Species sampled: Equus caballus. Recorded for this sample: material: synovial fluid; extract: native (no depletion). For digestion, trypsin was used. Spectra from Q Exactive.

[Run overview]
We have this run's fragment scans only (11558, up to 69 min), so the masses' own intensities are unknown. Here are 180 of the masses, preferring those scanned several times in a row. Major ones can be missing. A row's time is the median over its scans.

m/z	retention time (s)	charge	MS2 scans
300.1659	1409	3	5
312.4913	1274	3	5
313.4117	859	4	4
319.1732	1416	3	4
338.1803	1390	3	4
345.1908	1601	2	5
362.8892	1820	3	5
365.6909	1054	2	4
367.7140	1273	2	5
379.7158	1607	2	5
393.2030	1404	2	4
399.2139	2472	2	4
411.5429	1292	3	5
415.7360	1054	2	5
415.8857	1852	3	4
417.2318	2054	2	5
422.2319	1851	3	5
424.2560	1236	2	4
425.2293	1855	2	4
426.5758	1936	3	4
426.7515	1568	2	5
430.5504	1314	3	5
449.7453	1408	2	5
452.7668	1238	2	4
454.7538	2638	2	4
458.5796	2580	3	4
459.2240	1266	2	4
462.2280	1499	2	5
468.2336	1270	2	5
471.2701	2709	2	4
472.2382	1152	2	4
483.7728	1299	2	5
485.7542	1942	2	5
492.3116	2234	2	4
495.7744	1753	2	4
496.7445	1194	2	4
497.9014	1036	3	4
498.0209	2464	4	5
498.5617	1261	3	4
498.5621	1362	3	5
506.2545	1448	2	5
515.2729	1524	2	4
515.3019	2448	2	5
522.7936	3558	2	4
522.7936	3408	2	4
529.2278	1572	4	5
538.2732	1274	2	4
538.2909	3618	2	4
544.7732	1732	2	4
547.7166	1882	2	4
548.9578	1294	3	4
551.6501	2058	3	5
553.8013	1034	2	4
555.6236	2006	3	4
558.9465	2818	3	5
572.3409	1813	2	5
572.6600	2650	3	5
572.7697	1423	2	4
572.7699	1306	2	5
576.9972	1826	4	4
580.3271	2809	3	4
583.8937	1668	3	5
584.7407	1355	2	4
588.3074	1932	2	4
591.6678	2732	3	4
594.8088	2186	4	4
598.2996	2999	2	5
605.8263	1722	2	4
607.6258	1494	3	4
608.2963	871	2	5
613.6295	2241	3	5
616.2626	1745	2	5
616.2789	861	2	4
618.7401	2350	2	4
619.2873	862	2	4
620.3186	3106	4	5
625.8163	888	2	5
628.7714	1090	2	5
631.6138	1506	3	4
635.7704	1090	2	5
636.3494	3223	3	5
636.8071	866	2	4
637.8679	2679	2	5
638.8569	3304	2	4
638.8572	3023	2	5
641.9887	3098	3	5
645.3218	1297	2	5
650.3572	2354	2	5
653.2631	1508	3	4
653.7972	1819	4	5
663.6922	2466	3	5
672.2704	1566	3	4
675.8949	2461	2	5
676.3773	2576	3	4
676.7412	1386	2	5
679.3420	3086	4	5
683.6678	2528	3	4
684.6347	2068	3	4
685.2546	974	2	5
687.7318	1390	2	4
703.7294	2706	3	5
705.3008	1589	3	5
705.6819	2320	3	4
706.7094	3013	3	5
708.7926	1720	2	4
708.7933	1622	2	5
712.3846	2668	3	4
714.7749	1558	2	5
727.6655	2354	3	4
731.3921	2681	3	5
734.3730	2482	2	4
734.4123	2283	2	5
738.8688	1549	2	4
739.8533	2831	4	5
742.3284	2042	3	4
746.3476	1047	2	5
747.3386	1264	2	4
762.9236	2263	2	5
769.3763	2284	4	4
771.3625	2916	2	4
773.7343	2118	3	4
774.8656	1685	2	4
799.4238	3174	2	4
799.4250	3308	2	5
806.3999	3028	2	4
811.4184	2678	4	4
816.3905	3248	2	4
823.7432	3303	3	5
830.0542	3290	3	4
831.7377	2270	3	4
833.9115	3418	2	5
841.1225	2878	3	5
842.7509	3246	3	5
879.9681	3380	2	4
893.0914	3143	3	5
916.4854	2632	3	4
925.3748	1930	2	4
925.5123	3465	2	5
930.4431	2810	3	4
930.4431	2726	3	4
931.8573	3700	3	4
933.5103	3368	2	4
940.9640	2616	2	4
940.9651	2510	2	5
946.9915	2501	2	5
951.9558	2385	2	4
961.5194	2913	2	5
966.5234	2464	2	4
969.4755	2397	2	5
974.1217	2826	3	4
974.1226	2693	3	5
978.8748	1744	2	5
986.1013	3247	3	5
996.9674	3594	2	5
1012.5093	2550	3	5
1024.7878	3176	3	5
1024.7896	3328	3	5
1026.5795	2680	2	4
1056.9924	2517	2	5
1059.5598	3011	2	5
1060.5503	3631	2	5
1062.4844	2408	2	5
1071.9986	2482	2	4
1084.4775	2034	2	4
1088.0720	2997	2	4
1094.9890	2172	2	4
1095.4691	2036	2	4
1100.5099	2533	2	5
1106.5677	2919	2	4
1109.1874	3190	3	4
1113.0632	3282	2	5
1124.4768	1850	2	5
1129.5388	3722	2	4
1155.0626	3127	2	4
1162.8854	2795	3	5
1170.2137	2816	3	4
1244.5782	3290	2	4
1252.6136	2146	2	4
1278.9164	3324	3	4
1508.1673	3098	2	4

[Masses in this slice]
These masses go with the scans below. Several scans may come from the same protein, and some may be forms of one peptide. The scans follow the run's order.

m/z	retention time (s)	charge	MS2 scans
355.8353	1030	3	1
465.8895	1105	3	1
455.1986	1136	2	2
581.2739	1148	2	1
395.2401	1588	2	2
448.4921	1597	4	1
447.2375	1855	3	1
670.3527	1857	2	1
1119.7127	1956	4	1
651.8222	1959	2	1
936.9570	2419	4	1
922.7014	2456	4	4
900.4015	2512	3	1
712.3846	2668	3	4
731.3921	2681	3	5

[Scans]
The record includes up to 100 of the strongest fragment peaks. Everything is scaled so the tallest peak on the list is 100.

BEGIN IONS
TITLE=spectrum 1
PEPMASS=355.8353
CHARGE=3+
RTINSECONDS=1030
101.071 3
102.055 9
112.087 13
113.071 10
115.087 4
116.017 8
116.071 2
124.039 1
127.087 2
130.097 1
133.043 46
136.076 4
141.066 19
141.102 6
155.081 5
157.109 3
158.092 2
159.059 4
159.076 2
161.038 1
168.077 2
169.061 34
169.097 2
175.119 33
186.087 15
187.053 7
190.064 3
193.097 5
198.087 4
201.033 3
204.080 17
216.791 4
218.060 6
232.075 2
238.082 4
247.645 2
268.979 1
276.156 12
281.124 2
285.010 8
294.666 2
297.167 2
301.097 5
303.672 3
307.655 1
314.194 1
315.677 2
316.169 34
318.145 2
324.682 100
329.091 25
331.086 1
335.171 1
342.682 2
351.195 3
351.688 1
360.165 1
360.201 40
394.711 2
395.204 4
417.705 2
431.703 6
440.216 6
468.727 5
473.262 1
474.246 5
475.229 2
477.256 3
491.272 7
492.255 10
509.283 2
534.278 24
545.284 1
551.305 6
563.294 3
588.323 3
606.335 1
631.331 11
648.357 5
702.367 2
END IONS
Proposed sequence: EGC[Carbamidomethyl]APGYRR [99%]
Ions assigned:
102.055	a1
112.087	immonium R-NH3
127.087	int PG-CO
133.043	immonium C(cam)
136.076	immonium Y
141.102	int AP-CO
155.081	int PG
157.109	y1-H2O
158.092	y1-NH3
159.076	a2
169.061	b2-H2O
169.097	int AP
175.119	y1
190.064	int GC[Carbamidomethyl]-CO
204.080	int C[Carbamidomethyl]A-CO
218.060	int GC[Carbamidomethyl]
232.075	int C[Carbamidomethyl]A
247.645	y3²⁺
276.156	y4²⁺
314.194	y2-NH3
316.169	y5-NH3²⁺
318.145	int PGY
324.682	y5²⁺
329.091	b3-H2O
351.688	y6-NH3²⁺
360.201	y6²⁺
431.703	y7-NH3²⁺
440.216	y7²⁺
468.727	y8²⁺
474.246	int PGYR
477.256	y3-NH3
534.278	y4-NH3
551.305	y4
631.331	y5-NH3
648.357	y5
702.367	y6-NH3

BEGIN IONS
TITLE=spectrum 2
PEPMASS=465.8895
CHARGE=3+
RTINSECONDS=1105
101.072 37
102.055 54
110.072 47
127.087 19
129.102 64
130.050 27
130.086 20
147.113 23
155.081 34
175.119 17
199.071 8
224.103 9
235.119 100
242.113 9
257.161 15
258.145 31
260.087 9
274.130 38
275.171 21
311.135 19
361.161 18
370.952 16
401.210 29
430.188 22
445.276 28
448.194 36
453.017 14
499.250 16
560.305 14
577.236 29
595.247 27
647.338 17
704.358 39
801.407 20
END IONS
Proposed sequence: HPGSSEPGSDGLQK [99%]
Ions assigned:
101.072	immonium Q
102.055	immonium E
110.072	immonium H
127.087	int PG-CO
129.102	y1-H2O
130.086	y1-NH3
147.113	y1
155.081	int PG
224.103	int PGS-H2O
235.119	b2
242.113	int PGS
257.161	y2-H2O
258.145	y2-NH3
260.087	int GSD
274.130	b3-H2O
275.171	y2
361.161	b4-H2O
401.210	y8²⁺
445.276	y4
448.194	b5-H2O
560.305	y5
577.236	b6-H2O
595.247	b6
647.338	y6
704.358	y7
801.407	y8

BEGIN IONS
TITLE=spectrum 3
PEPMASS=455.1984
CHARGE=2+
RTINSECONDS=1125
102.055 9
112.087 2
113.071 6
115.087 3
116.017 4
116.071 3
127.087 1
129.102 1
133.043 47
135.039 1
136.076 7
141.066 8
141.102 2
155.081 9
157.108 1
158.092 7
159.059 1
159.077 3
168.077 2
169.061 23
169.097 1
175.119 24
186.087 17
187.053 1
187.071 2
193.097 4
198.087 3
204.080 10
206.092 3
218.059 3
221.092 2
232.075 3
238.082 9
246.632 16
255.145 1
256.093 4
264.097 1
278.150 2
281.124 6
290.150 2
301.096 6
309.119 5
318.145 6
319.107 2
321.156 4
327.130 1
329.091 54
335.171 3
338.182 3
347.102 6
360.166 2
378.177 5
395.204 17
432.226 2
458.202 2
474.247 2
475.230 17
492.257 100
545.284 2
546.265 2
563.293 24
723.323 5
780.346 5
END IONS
Compared with scan 1, the neutral mass is about 156.10 Da lighter. The peaks in common include that scan's y1. Shifted by that mass, divided by the ion's charge: scan 1's y4 to 395.204 (y3 here), y5 to 492.257 (y4 here), y5²⁺ to 246.632 (y4²⁺ here).
Proposed sequence: EGC[Carbamidomethyl]APGYR [99%]
Ions assigned:
102.055	a1
112.087	immonium R-NH3
127.087	int PG-CO
133.043	immonium C(cam)
136.076	immonium Y
141.102	int AP-CO
155.081	int PG
157.108	y1-H2O
158.092	y1-NH3
159.077	a2
169.061	b2-H2O
169.097	int AP
175.119	y1
187.071	b2
193.097	int GY-CO
204.080	int C[Carbamidomethyl]A-CO
218.059	int GC[Carbamidomethyl]
221.092	int GY
232.075	int C[Carbamidomethyl]A
246.632	y4²⁺
318.145	int PGY
319.107	a3
321.156	y2-NH3
329.091	b3-H2O
338.182	y2
347.102	b3
378.177	y3-NH3
395.204	y3
474.247	y4-H2O
475.230	y4-NH3
492.257	y4
546.265	y5-NH3
563.293	y5
723.323	y6
780.346	y7

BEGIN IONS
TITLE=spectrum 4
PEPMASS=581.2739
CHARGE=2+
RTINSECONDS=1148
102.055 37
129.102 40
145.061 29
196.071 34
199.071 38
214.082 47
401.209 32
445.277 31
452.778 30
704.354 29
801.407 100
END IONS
Against scan 2, this peptide measures about 234.11 Da lighter. The peaks in common include that scan's y4, y7, y8 and y8²⁺.
Proposed sequence: GSSEPGSDGLQK [90%]
Ions assigned:
102.055	immonium E
129.102	y1-H2O
145.061	b2
214.082	b3-H2O
401.209	y8²⁺
445.277	y4
704.354	y7
801.407	y8

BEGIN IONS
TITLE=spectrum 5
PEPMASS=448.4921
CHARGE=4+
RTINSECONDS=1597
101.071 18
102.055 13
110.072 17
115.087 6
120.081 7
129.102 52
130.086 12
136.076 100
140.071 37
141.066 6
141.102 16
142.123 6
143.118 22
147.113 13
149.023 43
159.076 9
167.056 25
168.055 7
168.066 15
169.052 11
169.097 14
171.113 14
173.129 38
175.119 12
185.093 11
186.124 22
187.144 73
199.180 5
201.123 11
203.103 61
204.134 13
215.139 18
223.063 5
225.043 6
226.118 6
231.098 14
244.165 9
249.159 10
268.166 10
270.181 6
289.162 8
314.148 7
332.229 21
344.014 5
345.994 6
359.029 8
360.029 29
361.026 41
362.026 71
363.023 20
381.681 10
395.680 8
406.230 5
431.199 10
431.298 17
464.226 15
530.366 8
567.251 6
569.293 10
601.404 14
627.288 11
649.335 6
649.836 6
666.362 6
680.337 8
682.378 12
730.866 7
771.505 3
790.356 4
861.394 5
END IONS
Proposed sequence: TEPQTHYYAVAVVK[Carbamidomethyl]K [75%]
Ions assigned:
101.071	immonium Q
102.055	immonium E
110.072	immonium H
129.102	y1-H2O
130.086	y1-NH3
136.076	immonium Y
147.113	y1
203.103	a2
231.098	b2
270.181	int VAV
332.229	y2
431.298	y3
464.226	int PQTH
530.366	y4
601.404	y5
627.288	int PQTHY
771.505	y7
790.356	int PQTHYY

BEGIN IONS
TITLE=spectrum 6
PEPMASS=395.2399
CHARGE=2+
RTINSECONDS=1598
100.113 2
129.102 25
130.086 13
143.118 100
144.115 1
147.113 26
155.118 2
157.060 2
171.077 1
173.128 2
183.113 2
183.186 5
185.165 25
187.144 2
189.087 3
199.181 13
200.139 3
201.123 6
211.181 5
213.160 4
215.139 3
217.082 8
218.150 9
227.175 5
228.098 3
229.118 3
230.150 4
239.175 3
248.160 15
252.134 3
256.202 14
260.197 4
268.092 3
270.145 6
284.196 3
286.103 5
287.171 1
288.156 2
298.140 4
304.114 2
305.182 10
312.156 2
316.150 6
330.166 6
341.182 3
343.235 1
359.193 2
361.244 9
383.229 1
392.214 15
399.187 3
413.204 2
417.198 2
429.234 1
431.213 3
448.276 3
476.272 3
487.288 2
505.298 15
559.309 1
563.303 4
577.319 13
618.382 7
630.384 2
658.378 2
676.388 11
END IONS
Proposed sequence: IVTDLTK [90%]
Ions assigned:
129.102	y1-H2O
130.086	y1-NH3
147.113	y1
185.165	a2
213.160	b2
230.150	y2-H2O
248.160	y2
298.140	int VTD-H2O
312.156	int TDL-H2O
316.150	int VTD
330.166	int TDL
343.235	y3-H2O
361.244	y3
429.234	b4
431.213	int TDLT
476.272	y4
559.309	y5-H2O
577.319	y5
658.378	y6-H2O
676.388	y6

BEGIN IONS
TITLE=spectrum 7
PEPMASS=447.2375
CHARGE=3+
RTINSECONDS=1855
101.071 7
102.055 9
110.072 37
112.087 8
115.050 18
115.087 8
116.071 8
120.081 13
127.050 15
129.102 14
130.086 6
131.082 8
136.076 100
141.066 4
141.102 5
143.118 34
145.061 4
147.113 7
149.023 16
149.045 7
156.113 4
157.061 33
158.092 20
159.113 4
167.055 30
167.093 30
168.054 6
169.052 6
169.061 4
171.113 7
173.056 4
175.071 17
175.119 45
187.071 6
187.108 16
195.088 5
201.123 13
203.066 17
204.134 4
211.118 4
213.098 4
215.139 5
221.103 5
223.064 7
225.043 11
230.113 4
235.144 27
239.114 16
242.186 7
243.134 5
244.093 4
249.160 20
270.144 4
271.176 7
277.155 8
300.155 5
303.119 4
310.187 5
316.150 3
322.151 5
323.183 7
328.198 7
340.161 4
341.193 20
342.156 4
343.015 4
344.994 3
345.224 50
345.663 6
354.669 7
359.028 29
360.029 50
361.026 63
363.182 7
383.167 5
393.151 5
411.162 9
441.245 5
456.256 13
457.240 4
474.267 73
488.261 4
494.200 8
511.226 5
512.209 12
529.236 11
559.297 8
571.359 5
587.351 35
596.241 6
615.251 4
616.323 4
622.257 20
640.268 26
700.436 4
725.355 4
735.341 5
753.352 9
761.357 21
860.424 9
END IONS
Proposed sequence: GDTHTQILEGLR [99%]
Ions assigned:
101.071	immonium Q
102.055	immonium E
110.072	immonium H
112.087	immonium R-NH3
145.061	a2
158.092	y1-NH3
173.056	b2
175.119	y1
271.176	y2-NH3
300.155	int LEG
322.151	int THT-H2O
328.198	y3-NH3
340.161	int THT
345.224	y3
383.167	a4
393.151	b4-H2O
411.162	b4
456.256	y4-H2O
457.240	y4-NH3
474.267	y4
494.200	b5-H2O
512.209	b5
587.351	y5
622.257	b6-H2O
640.268	b6
700.436	y6
725.355	a7
735.341	b7-H2O
753.352	b7

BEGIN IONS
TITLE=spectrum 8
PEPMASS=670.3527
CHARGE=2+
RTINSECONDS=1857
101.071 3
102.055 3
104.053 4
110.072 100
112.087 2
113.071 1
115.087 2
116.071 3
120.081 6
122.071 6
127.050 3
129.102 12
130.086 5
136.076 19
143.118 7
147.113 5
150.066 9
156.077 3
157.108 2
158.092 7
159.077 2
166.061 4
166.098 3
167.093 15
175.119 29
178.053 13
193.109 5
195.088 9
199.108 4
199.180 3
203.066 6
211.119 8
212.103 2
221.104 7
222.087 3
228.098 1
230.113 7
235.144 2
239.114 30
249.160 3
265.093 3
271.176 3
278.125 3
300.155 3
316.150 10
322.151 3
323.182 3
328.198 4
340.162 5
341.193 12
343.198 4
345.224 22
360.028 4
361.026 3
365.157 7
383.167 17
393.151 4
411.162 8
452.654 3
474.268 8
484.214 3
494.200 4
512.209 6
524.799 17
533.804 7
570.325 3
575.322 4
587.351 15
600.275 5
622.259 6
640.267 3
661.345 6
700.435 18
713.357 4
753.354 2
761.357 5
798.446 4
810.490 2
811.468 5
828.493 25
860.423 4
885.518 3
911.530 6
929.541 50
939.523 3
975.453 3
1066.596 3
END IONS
Same neutral mass as scan 7, at another charge and at about the same time. Recurring here: scan 7's b5, b6, b7, y1, y3, y4, y5 and y6.
Proposed sequence: GDTHTQILEGLR [99%]
Ions assigned:
101.071	immonium Q
102.055	immonium E
110.072	immonium H
112.087	immonium R-NH3
157.108	y1-H2O
158.092	y1-NH3
175.119	y1
211.119	int TH-CO
212.103	int TQ-H2O
221.104	int TH-H2O
230.113	int TQ
239.114	int TH
271.176	y2-NH3
300.155	int LEG
322.151	int THT-H2O
328.198	y3-NH3
340.162	int THT
343.198	int TQI
345.224	y3
383.167	a4
393.151	b4-H2O
411.162	b4
474.268	y4
484.214	a5
494.200	b5-H2O
512.209	b5
524.799	y9-H2O²⁺
533.804	y9²⁺
570.325	y5-NH3
575.322	y10-H2O²⁺
587.351	y5
622.259	b6-H2O
640.267	b6
661.345	parent-H2O²⁺
700.435	y6
753.354	b7
810.490	y7-H2O
811.468	y7-NH3
828.493	y7
911.530	y8-H2O
929.541	y8
1066.596	y9

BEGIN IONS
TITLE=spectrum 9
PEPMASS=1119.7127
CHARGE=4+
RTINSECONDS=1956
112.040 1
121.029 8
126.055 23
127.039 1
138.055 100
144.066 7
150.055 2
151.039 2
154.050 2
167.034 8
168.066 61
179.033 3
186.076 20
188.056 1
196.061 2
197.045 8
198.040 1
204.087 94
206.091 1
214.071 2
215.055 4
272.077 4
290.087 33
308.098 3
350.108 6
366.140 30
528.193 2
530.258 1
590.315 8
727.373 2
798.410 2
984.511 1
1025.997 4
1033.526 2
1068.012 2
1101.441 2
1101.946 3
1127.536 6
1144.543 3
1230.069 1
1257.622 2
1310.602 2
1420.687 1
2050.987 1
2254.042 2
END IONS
Proposed sequence: unknown

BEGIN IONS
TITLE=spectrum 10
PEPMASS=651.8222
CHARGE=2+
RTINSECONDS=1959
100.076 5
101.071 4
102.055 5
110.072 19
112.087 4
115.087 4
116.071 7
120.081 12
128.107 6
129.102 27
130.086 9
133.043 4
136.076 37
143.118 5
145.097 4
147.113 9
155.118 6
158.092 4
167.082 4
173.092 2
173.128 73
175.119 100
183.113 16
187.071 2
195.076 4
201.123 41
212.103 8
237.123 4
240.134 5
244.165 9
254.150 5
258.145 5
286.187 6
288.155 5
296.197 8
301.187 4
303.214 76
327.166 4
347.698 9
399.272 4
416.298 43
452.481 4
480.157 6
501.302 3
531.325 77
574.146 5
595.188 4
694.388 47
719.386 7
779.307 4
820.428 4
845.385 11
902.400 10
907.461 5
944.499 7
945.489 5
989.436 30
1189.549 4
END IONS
Proposed sequence: LSISGC[Trioxidation]YDLKR [90%]
Ions assigned:
112.087	immonium R-NH3
136.076	immonium Y
158.092	y1-NH3
173.128	a2
175.119	y1
183.113	b2-H2O
201.123	b2
240.134	int ISG-H2O
258.145	int ISG
286.187	y2-NH3
288.155	int SIS
296.197	b3-H2O
303.214	y2
347.698	y5²⁺
399.272	y3-NH3
416.298	y3
531.325	y4
694.388	y5
845.385	y6
902.400	y7
989.436	y8
1189.549	y10

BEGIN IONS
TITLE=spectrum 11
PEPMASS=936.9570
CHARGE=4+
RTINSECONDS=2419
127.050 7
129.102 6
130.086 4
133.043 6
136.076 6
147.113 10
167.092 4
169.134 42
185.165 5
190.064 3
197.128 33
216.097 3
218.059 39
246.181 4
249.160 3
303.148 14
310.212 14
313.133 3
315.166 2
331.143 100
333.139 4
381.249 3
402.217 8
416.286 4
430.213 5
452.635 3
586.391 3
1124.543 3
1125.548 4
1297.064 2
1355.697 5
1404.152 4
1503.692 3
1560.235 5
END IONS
Proposed sequence: C[Carbamidomethyl]GLVPVLAENYETRPGSAC[Carbamidomethyl]VDTPEEGYH[Carbamidomethyl]AVAVVK [25%]; alternatively C[Carbamidomethyl]GLVPVLAENYETRPGSAC[Carbamidomethyl]VDTPE[Carbamidomethyl]EGYHAVAVVK [5%]; alternatively C[Carbamidomethyl]GLVPVLAENYETRPGSAC[Carbamidomethyl]VDTPEE[Carbamidomethyl]GYHAVAVVK [5%]
The site of the modification is ambiguous.
Ions assigned (first sequence):
129.102	y1-H2O
130.086	y1-NH3
133.043	a1
136.076	immonium Y
147.113	y1
169.134	int VP-CO
190.064	a2
197.128	int VP
216.097	int GSA
218.059	b2
246.181	y2
303.148	a3
310.212	int LVP
313.133	b3-H2O
331.143	b3
381.249	int PVLA
402.217	a4
416.286	y4
430.213	b4
586.391	y6
1355.697	y12
1503.692	y27²⁺
1560.235	y28²⁺

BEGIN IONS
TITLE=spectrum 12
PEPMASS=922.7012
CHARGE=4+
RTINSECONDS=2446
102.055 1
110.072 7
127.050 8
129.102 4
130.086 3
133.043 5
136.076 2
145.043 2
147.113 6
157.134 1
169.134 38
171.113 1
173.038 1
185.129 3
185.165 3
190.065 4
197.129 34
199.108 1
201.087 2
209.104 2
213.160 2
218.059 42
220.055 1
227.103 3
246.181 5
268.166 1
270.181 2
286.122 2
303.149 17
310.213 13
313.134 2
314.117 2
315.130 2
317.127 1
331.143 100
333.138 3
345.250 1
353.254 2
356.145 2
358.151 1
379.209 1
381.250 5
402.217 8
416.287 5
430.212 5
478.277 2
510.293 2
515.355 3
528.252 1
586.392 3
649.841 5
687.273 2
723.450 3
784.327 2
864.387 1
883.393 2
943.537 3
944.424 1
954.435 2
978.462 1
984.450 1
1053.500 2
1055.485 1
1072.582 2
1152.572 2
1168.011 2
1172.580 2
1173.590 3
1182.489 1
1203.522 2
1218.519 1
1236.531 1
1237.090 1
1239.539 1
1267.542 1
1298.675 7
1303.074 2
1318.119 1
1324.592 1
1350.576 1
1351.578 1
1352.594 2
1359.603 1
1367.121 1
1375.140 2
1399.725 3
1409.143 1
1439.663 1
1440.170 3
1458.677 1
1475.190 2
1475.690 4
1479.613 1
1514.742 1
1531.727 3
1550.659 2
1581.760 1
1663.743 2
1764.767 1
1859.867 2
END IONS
Proposed sequence: C[Carbamidomethyl]GLVPVLAENYETRPGSAC[Carbamidomethyl]VDTPEEGYHAVAVVK [99%]
Ions assigned:
102.055	immonium E
110.072	immonium H
129.102	y1-H2O
130.086	y1-NH3
133.043	a1
136.076	immonium Y
147.113	y1
157.134	int LA-CO
169.134	int VP-CO
171.113	int GL
185.129	int LA
185.165	int LV-CO
190.065	a2
197.129	int VP
199.108	int TP
201.087	int AE
209.104	int HA
213.160	int LV
218.059	b2
227.103	int PE
246.181	y2
270.181	int GLV
303.149	a3
310.213	int LVP
313.134	b3-H2O
315.130	int AEN
331.143	b3
345.250	y3
356.145	int PEE
358.151	int GYH
379.209	int HAVA
381.250	int PVLA
402.217	a4
416.287	y4
430.212	b4
510.293	int PVLAE
515.355	y5
586.392	y6
649.841	y12²⁺
723.450	y7
943.537	y9
1072.582	y10
1298.675	y12
1318.119	y24²⁺
1375.140	y25²⁺
1399.725	y13
1439.663	y26²⁺
1440.170	y26²⁺ iso1
1475.190	y27²⁺
1475.690	y27²⁺ iso1
1514.742	y14
1531.727	y28²⁺

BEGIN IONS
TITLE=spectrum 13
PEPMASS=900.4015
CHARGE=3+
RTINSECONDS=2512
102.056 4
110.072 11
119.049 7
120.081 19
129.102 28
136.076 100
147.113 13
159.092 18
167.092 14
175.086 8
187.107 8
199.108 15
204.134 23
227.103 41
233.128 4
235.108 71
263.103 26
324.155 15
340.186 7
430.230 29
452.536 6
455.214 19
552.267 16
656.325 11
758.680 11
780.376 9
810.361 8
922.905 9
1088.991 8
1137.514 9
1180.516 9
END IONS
Proposed sequence: DFYPPEIDVEWQSNEH[Carbamidomethyl]PEPEGK [25%]; alternatively DFYPPEIDVEWQSNE[Carbamidomethyl]HPEPEGK [10%]
The site of the modification is ambiguous.
Ions assigned (first sequence):
102.056	immonium E
110.072	immonium H
120.081	immonium F
129.102	y1-H2O
136.076	immonium Y
147.113	y1
159.092	immonium W
167.092	y3²⁺
187.107	y2-NH3
199.108	int PE-CO
204.134	y2
227.103	int PE
235.108	a2
263.103	b2
324.155	int PPE
340.186	int PEI
430.230	y4
455.214	int PEID
552.267	int PPEID
656.325	y6
758.680	y19³⁺
1088.991	y18²⁺
1137.514	y19²⁺
1180.516	y10

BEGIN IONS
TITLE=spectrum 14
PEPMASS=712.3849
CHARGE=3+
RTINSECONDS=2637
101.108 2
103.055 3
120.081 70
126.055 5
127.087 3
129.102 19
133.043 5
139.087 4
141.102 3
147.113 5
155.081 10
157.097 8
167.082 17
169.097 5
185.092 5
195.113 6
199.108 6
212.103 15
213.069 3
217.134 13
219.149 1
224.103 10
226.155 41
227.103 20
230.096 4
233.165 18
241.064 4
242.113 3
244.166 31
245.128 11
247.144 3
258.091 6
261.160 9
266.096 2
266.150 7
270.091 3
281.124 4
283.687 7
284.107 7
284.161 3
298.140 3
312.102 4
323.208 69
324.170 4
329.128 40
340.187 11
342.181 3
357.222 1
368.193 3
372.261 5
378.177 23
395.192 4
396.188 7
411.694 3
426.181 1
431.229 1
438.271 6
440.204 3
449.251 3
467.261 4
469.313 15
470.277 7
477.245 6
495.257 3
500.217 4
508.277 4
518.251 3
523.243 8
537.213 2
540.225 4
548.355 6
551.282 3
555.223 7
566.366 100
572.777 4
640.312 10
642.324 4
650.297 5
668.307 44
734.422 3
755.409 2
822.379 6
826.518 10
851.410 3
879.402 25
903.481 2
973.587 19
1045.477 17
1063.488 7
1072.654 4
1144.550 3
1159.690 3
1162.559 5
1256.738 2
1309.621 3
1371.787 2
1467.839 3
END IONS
Proposed sequence: C[Carbamidomethyl]PAPELPGGPSVFIFPPKPK [98%]
Ions assigned:
101.108	immonium K
120.081	immonium F
127.087	int PG-CO
129.102	y1-H2O
133.043	a1
141.102	int PA-CO
147.113	y1
155.081	int PG
157.097	int PS-CO
167.082	int PS-H2O
169.097	int PA
185.092	int PS
195.113	int PP
199.108	int PE-CO
212.103	int PGG
217.134	int FP-CO
219.149	int VF-CO
224.103	int GPS-H2O
226.155	y2-H2O
227.103	int PE
230.096	a2
233.165	int FI-CO
242.113	int GPS
244.166	y2
245.128	int FP
247.144	int VF
258.091	b2
261.160	int FI
266.150	int PAP
283.687	y5²⁺
284.161	int PSV
298.140	int APE
323.208	int PPK
329.128	b3
340.187	int PEL
342.181	int FPP
357.222	y6²⁺
372.261	y3
395.192	int PAPE
396.188	int PGGPS
426.181	b4
431.229	int PSVF
469.313	y4
470.277	int FPPK
495.257	int PGGPSV
508.277	int PAPEL
537.213	b5-H2O
551.282	int PELPGG
555.223	b5
566.366	y5
640.312	a6
650.297	b6-H2O
668.307	b6
734.422	y14²⁺
822.379	b8
826.518	y7
851.410	a9
879.402	b9
973.587	y8
1045.477	b11-H2O
1063.488	b11
1072.654	y9
1144.550	b12-H2O
1159.690	y10
1162.559	b12
1256.738	y11
1309.621	b13
1467.839	y14

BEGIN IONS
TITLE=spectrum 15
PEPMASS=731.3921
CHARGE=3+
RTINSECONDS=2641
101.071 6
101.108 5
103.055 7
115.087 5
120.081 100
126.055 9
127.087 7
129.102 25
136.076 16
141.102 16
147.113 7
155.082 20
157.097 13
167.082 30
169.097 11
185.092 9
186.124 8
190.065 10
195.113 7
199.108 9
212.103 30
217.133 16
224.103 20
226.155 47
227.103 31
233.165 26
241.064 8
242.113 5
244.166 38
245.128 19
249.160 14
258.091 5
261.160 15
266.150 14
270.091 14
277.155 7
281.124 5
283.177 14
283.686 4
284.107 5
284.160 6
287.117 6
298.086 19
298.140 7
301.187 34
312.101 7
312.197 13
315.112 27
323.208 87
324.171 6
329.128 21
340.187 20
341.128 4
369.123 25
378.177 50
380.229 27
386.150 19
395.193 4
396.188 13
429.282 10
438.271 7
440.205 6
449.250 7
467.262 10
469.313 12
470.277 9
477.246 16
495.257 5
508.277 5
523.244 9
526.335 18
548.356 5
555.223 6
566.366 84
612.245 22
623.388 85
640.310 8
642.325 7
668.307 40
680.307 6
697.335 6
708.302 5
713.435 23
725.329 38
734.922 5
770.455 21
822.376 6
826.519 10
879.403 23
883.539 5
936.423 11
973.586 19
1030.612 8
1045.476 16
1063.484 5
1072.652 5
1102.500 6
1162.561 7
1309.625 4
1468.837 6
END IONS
Proposed sequence: no peptide assigned

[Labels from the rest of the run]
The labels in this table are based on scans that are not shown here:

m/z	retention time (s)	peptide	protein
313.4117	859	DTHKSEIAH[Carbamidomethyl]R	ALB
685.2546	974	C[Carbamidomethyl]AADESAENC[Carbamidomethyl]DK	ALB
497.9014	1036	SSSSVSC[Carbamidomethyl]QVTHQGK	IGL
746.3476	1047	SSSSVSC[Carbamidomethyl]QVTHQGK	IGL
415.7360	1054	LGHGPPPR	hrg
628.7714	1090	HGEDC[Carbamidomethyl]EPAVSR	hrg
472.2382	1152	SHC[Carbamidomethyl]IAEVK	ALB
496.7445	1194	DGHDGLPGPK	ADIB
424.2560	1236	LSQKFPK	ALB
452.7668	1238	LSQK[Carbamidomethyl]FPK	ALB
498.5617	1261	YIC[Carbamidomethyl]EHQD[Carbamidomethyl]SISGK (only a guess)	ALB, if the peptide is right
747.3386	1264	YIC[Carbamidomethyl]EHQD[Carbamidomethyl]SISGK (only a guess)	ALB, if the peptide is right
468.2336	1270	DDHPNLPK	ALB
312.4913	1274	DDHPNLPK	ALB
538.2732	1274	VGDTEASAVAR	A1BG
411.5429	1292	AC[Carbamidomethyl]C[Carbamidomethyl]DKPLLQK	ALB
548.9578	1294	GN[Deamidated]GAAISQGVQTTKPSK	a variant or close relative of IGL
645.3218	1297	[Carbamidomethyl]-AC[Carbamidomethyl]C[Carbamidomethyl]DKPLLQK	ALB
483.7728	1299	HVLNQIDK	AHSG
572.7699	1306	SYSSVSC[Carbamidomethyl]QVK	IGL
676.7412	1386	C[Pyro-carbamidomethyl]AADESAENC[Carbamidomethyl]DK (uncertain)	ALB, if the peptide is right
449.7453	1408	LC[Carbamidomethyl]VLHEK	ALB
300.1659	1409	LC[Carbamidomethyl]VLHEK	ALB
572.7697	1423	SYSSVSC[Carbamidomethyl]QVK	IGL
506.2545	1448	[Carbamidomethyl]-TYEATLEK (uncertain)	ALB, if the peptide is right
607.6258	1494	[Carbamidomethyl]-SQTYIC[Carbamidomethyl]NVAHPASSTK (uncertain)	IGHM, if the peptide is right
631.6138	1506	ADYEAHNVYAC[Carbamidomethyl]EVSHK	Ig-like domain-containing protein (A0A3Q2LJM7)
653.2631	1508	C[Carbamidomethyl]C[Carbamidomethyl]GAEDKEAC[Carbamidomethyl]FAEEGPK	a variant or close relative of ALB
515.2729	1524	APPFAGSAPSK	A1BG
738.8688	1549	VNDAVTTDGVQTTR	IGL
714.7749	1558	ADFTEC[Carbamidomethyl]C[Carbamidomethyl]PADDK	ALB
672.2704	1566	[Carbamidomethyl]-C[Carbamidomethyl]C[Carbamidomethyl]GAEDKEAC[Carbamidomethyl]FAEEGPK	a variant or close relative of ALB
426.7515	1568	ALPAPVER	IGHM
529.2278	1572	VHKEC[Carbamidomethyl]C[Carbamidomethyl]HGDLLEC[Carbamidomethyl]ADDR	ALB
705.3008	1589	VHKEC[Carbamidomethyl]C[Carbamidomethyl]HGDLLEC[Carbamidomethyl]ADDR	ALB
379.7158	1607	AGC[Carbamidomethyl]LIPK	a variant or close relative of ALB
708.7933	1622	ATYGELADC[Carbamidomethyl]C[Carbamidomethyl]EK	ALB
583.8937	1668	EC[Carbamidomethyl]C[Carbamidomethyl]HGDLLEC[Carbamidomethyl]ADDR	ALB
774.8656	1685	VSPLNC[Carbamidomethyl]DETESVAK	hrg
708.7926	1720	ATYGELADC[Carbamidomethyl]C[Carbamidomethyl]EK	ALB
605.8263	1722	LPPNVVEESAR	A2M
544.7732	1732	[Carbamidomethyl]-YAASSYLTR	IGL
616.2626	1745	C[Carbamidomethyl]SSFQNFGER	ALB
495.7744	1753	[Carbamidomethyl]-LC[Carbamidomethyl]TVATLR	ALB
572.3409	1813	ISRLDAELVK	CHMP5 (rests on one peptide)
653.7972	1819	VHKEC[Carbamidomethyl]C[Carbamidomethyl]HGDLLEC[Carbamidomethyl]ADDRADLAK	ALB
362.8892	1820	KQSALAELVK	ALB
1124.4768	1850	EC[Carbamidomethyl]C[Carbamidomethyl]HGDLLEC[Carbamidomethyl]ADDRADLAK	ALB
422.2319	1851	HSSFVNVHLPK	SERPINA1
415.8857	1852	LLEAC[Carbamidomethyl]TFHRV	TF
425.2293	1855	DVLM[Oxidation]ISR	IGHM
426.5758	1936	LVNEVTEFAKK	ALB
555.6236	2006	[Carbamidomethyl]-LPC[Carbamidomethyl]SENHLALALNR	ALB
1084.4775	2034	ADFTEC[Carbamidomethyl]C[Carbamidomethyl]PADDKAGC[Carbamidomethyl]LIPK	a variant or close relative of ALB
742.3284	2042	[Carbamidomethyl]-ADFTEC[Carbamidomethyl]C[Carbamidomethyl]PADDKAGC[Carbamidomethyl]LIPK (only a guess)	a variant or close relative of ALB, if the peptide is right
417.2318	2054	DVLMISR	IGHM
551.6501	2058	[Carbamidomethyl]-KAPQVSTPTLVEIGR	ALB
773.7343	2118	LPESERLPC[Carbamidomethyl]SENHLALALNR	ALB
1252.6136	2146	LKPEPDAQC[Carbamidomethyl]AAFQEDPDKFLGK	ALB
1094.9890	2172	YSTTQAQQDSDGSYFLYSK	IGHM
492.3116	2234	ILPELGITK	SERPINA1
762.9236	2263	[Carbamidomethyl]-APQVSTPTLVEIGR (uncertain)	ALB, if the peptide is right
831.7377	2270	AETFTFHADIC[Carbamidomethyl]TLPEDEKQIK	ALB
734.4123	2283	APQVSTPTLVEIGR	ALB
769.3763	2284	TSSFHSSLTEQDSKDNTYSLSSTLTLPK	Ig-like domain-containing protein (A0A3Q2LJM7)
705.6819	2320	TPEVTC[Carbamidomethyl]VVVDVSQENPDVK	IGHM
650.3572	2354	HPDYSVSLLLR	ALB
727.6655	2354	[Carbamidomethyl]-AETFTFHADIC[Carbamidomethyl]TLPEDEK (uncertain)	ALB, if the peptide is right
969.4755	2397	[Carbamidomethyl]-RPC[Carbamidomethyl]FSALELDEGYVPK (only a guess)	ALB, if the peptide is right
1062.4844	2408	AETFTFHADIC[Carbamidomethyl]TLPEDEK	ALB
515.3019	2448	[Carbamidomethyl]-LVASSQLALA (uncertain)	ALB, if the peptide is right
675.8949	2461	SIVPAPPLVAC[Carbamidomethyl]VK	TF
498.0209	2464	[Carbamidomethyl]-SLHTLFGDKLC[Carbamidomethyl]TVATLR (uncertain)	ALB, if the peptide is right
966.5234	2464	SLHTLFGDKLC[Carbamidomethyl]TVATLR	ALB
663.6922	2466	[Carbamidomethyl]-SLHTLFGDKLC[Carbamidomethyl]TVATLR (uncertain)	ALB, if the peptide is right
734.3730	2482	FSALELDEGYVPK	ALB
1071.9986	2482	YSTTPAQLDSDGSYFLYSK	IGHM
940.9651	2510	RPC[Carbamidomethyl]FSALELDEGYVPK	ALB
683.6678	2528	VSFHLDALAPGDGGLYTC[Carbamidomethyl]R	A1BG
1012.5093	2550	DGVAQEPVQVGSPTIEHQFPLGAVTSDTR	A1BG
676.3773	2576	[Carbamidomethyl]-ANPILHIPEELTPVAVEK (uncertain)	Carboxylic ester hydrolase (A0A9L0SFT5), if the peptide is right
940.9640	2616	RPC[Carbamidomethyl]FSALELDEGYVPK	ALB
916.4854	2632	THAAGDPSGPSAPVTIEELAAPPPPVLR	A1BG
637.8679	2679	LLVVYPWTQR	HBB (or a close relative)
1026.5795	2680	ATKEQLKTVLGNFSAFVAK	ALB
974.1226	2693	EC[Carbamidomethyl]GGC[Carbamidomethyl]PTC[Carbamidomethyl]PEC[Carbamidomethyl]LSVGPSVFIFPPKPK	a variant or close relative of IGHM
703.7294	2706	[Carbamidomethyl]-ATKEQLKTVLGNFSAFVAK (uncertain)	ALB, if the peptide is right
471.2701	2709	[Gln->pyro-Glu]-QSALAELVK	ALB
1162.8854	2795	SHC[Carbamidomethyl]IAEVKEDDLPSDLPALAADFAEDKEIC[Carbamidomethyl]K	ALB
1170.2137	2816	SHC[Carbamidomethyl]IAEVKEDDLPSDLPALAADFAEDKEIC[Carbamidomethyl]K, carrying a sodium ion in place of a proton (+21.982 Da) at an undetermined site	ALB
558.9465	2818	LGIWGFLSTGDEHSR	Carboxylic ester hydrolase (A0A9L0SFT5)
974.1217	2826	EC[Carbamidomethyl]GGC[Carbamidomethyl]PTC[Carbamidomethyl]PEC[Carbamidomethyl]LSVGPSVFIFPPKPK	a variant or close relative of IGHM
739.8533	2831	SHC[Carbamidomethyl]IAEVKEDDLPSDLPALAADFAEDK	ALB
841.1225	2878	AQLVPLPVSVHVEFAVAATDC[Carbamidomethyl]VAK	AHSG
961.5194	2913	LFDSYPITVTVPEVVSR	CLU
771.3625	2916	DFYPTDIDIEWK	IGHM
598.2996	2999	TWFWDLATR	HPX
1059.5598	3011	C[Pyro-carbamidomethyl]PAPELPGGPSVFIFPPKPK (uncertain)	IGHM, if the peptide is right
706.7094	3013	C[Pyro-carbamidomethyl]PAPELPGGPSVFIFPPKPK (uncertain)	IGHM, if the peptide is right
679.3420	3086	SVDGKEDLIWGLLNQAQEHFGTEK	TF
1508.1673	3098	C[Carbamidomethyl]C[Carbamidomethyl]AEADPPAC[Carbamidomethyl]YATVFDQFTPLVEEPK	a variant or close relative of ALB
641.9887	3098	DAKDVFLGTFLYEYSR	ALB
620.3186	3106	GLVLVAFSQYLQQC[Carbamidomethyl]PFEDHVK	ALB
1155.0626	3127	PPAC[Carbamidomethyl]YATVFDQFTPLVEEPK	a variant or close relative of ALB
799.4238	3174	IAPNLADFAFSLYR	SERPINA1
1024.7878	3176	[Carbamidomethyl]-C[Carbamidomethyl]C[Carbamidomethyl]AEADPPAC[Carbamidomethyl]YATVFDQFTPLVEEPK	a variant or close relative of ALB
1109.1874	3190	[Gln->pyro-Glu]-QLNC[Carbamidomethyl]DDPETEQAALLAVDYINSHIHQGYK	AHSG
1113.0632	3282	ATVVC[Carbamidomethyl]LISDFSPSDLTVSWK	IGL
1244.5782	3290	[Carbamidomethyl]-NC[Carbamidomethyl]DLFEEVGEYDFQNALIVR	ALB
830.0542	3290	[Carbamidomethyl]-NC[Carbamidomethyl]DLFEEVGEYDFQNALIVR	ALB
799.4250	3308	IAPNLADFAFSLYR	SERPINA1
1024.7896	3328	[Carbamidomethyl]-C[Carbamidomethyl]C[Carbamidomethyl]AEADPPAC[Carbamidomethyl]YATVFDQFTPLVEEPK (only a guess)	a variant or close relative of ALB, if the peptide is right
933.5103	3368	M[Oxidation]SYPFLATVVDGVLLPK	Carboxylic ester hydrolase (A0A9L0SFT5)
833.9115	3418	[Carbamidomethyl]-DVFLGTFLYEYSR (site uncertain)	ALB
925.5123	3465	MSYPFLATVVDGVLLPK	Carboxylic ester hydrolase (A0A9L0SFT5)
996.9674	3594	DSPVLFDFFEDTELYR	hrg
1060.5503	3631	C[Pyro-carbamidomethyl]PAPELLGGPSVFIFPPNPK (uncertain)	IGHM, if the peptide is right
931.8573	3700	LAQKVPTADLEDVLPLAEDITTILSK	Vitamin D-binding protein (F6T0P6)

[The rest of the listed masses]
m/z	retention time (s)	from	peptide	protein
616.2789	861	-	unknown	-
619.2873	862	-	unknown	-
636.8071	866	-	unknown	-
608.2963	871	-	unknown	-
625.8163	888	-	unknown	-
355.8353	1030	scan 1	EGC[Carbamidomethyl]APGYRR	TF
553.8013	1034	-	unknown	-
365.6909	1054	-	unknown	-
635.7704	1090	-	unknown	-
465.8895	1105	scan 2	HPGSSEPGSDGLQK	FGA
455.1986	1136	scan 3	EGC[Carbamidomethyl]APGYR	TF
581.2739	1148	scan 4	GSSEPGSDGLQK	FGA
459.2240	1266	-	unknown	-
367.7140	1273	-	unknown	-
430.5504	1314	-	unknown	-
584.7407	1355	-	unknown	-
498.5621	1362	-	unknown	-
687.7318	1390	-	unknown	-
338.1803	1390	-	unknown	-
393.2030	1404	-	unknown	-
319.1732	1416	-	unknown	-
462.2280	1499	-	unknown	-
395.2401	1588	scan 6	IVTDLTK	ALB
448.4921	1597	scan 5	TEPQTHYYAVAVVK[Carbamidomethyl]K (uncertain)	TF, if the peptide is right
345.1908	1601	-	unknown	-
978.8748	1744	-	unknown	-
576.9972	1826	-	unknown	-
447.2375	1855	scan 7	GDTHTQILEGLR	SERPINA1
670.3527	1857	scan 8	GDTHTQILEGLR	SERPINA1
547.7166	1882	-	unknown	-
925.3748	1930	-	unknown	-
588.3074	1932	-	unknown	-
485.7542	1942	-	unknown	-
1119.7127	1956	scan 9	unknown	-
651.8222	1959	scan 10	LSISGC[Trioxidation]YDLKR	SERPINA1
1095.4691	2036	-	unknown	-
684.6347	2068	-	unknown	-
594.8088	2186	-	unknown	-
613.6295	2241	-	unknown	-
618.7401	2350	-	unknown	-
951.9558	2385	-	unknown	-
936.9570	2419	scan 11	C[Carbamidomethyl]GLVPVLAENYETRPGSAC[Carbamidomethyl]VDTPEEGYH[Carbamidomethyl]AVAVVK (only a guess)	a variant or close relative of TF, if the peptide is right
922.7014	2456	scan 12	C[Carbamidomethyl]GLVPVLAENYETRPGSAC[Carbamidomethyl]VDTPEEGYHAVAVVK	a variant or close relative of TF
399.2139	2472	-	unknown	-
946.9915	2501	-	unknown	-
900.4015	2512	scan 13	DFYPPEIDVEWQSNEH[Carbamidomethyl]PEPEGK (only a guess)	IGHM, if the peptide is right
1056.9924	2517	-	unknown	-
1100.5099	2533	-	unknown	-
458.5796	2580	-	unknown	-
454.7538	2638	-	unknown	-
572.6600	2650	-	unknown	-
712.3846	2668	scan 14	C[Carbamidomethyl]PAPELPGGPSVFIFPPKPK	IGHM
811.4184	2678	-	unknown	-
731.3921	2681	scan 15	unknown	-
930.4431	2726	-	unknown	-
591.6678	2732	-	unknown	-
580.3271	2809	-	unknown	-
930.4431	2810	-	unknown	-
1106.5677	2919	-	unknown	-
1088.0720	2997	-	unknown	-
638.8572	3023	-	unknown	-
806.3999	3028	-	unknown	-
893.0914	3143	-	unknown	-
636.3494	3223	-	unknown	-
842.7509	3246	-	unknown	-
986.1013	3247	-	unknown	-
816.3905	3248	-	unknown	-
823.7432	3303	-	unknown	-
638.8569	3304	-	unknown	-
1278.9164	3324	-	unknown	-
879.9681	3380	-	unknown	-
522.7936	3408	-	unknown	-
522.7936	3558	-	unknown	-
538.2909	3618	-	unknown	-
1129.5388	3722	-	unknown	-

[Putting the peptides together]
- Scans 1, 3 and 12: 3 peptides of Serotransferrin (TF, P27425) or of its close relatives. Scans 5 and 11 may belong here too.
- Scans 2 and 4: 2 peptides of Fibrinogen alpha chain (FGA, A0A3Q2HTG2). These scans cover residues 451-464 of its 733 residues.
- Scans 7, 8 and 10: 2 peptides of Serpin family A member 1 (SERPINA1, A0A5F5PRE7). These scans cover residues 97-108 and 318-328 of its 462 residues.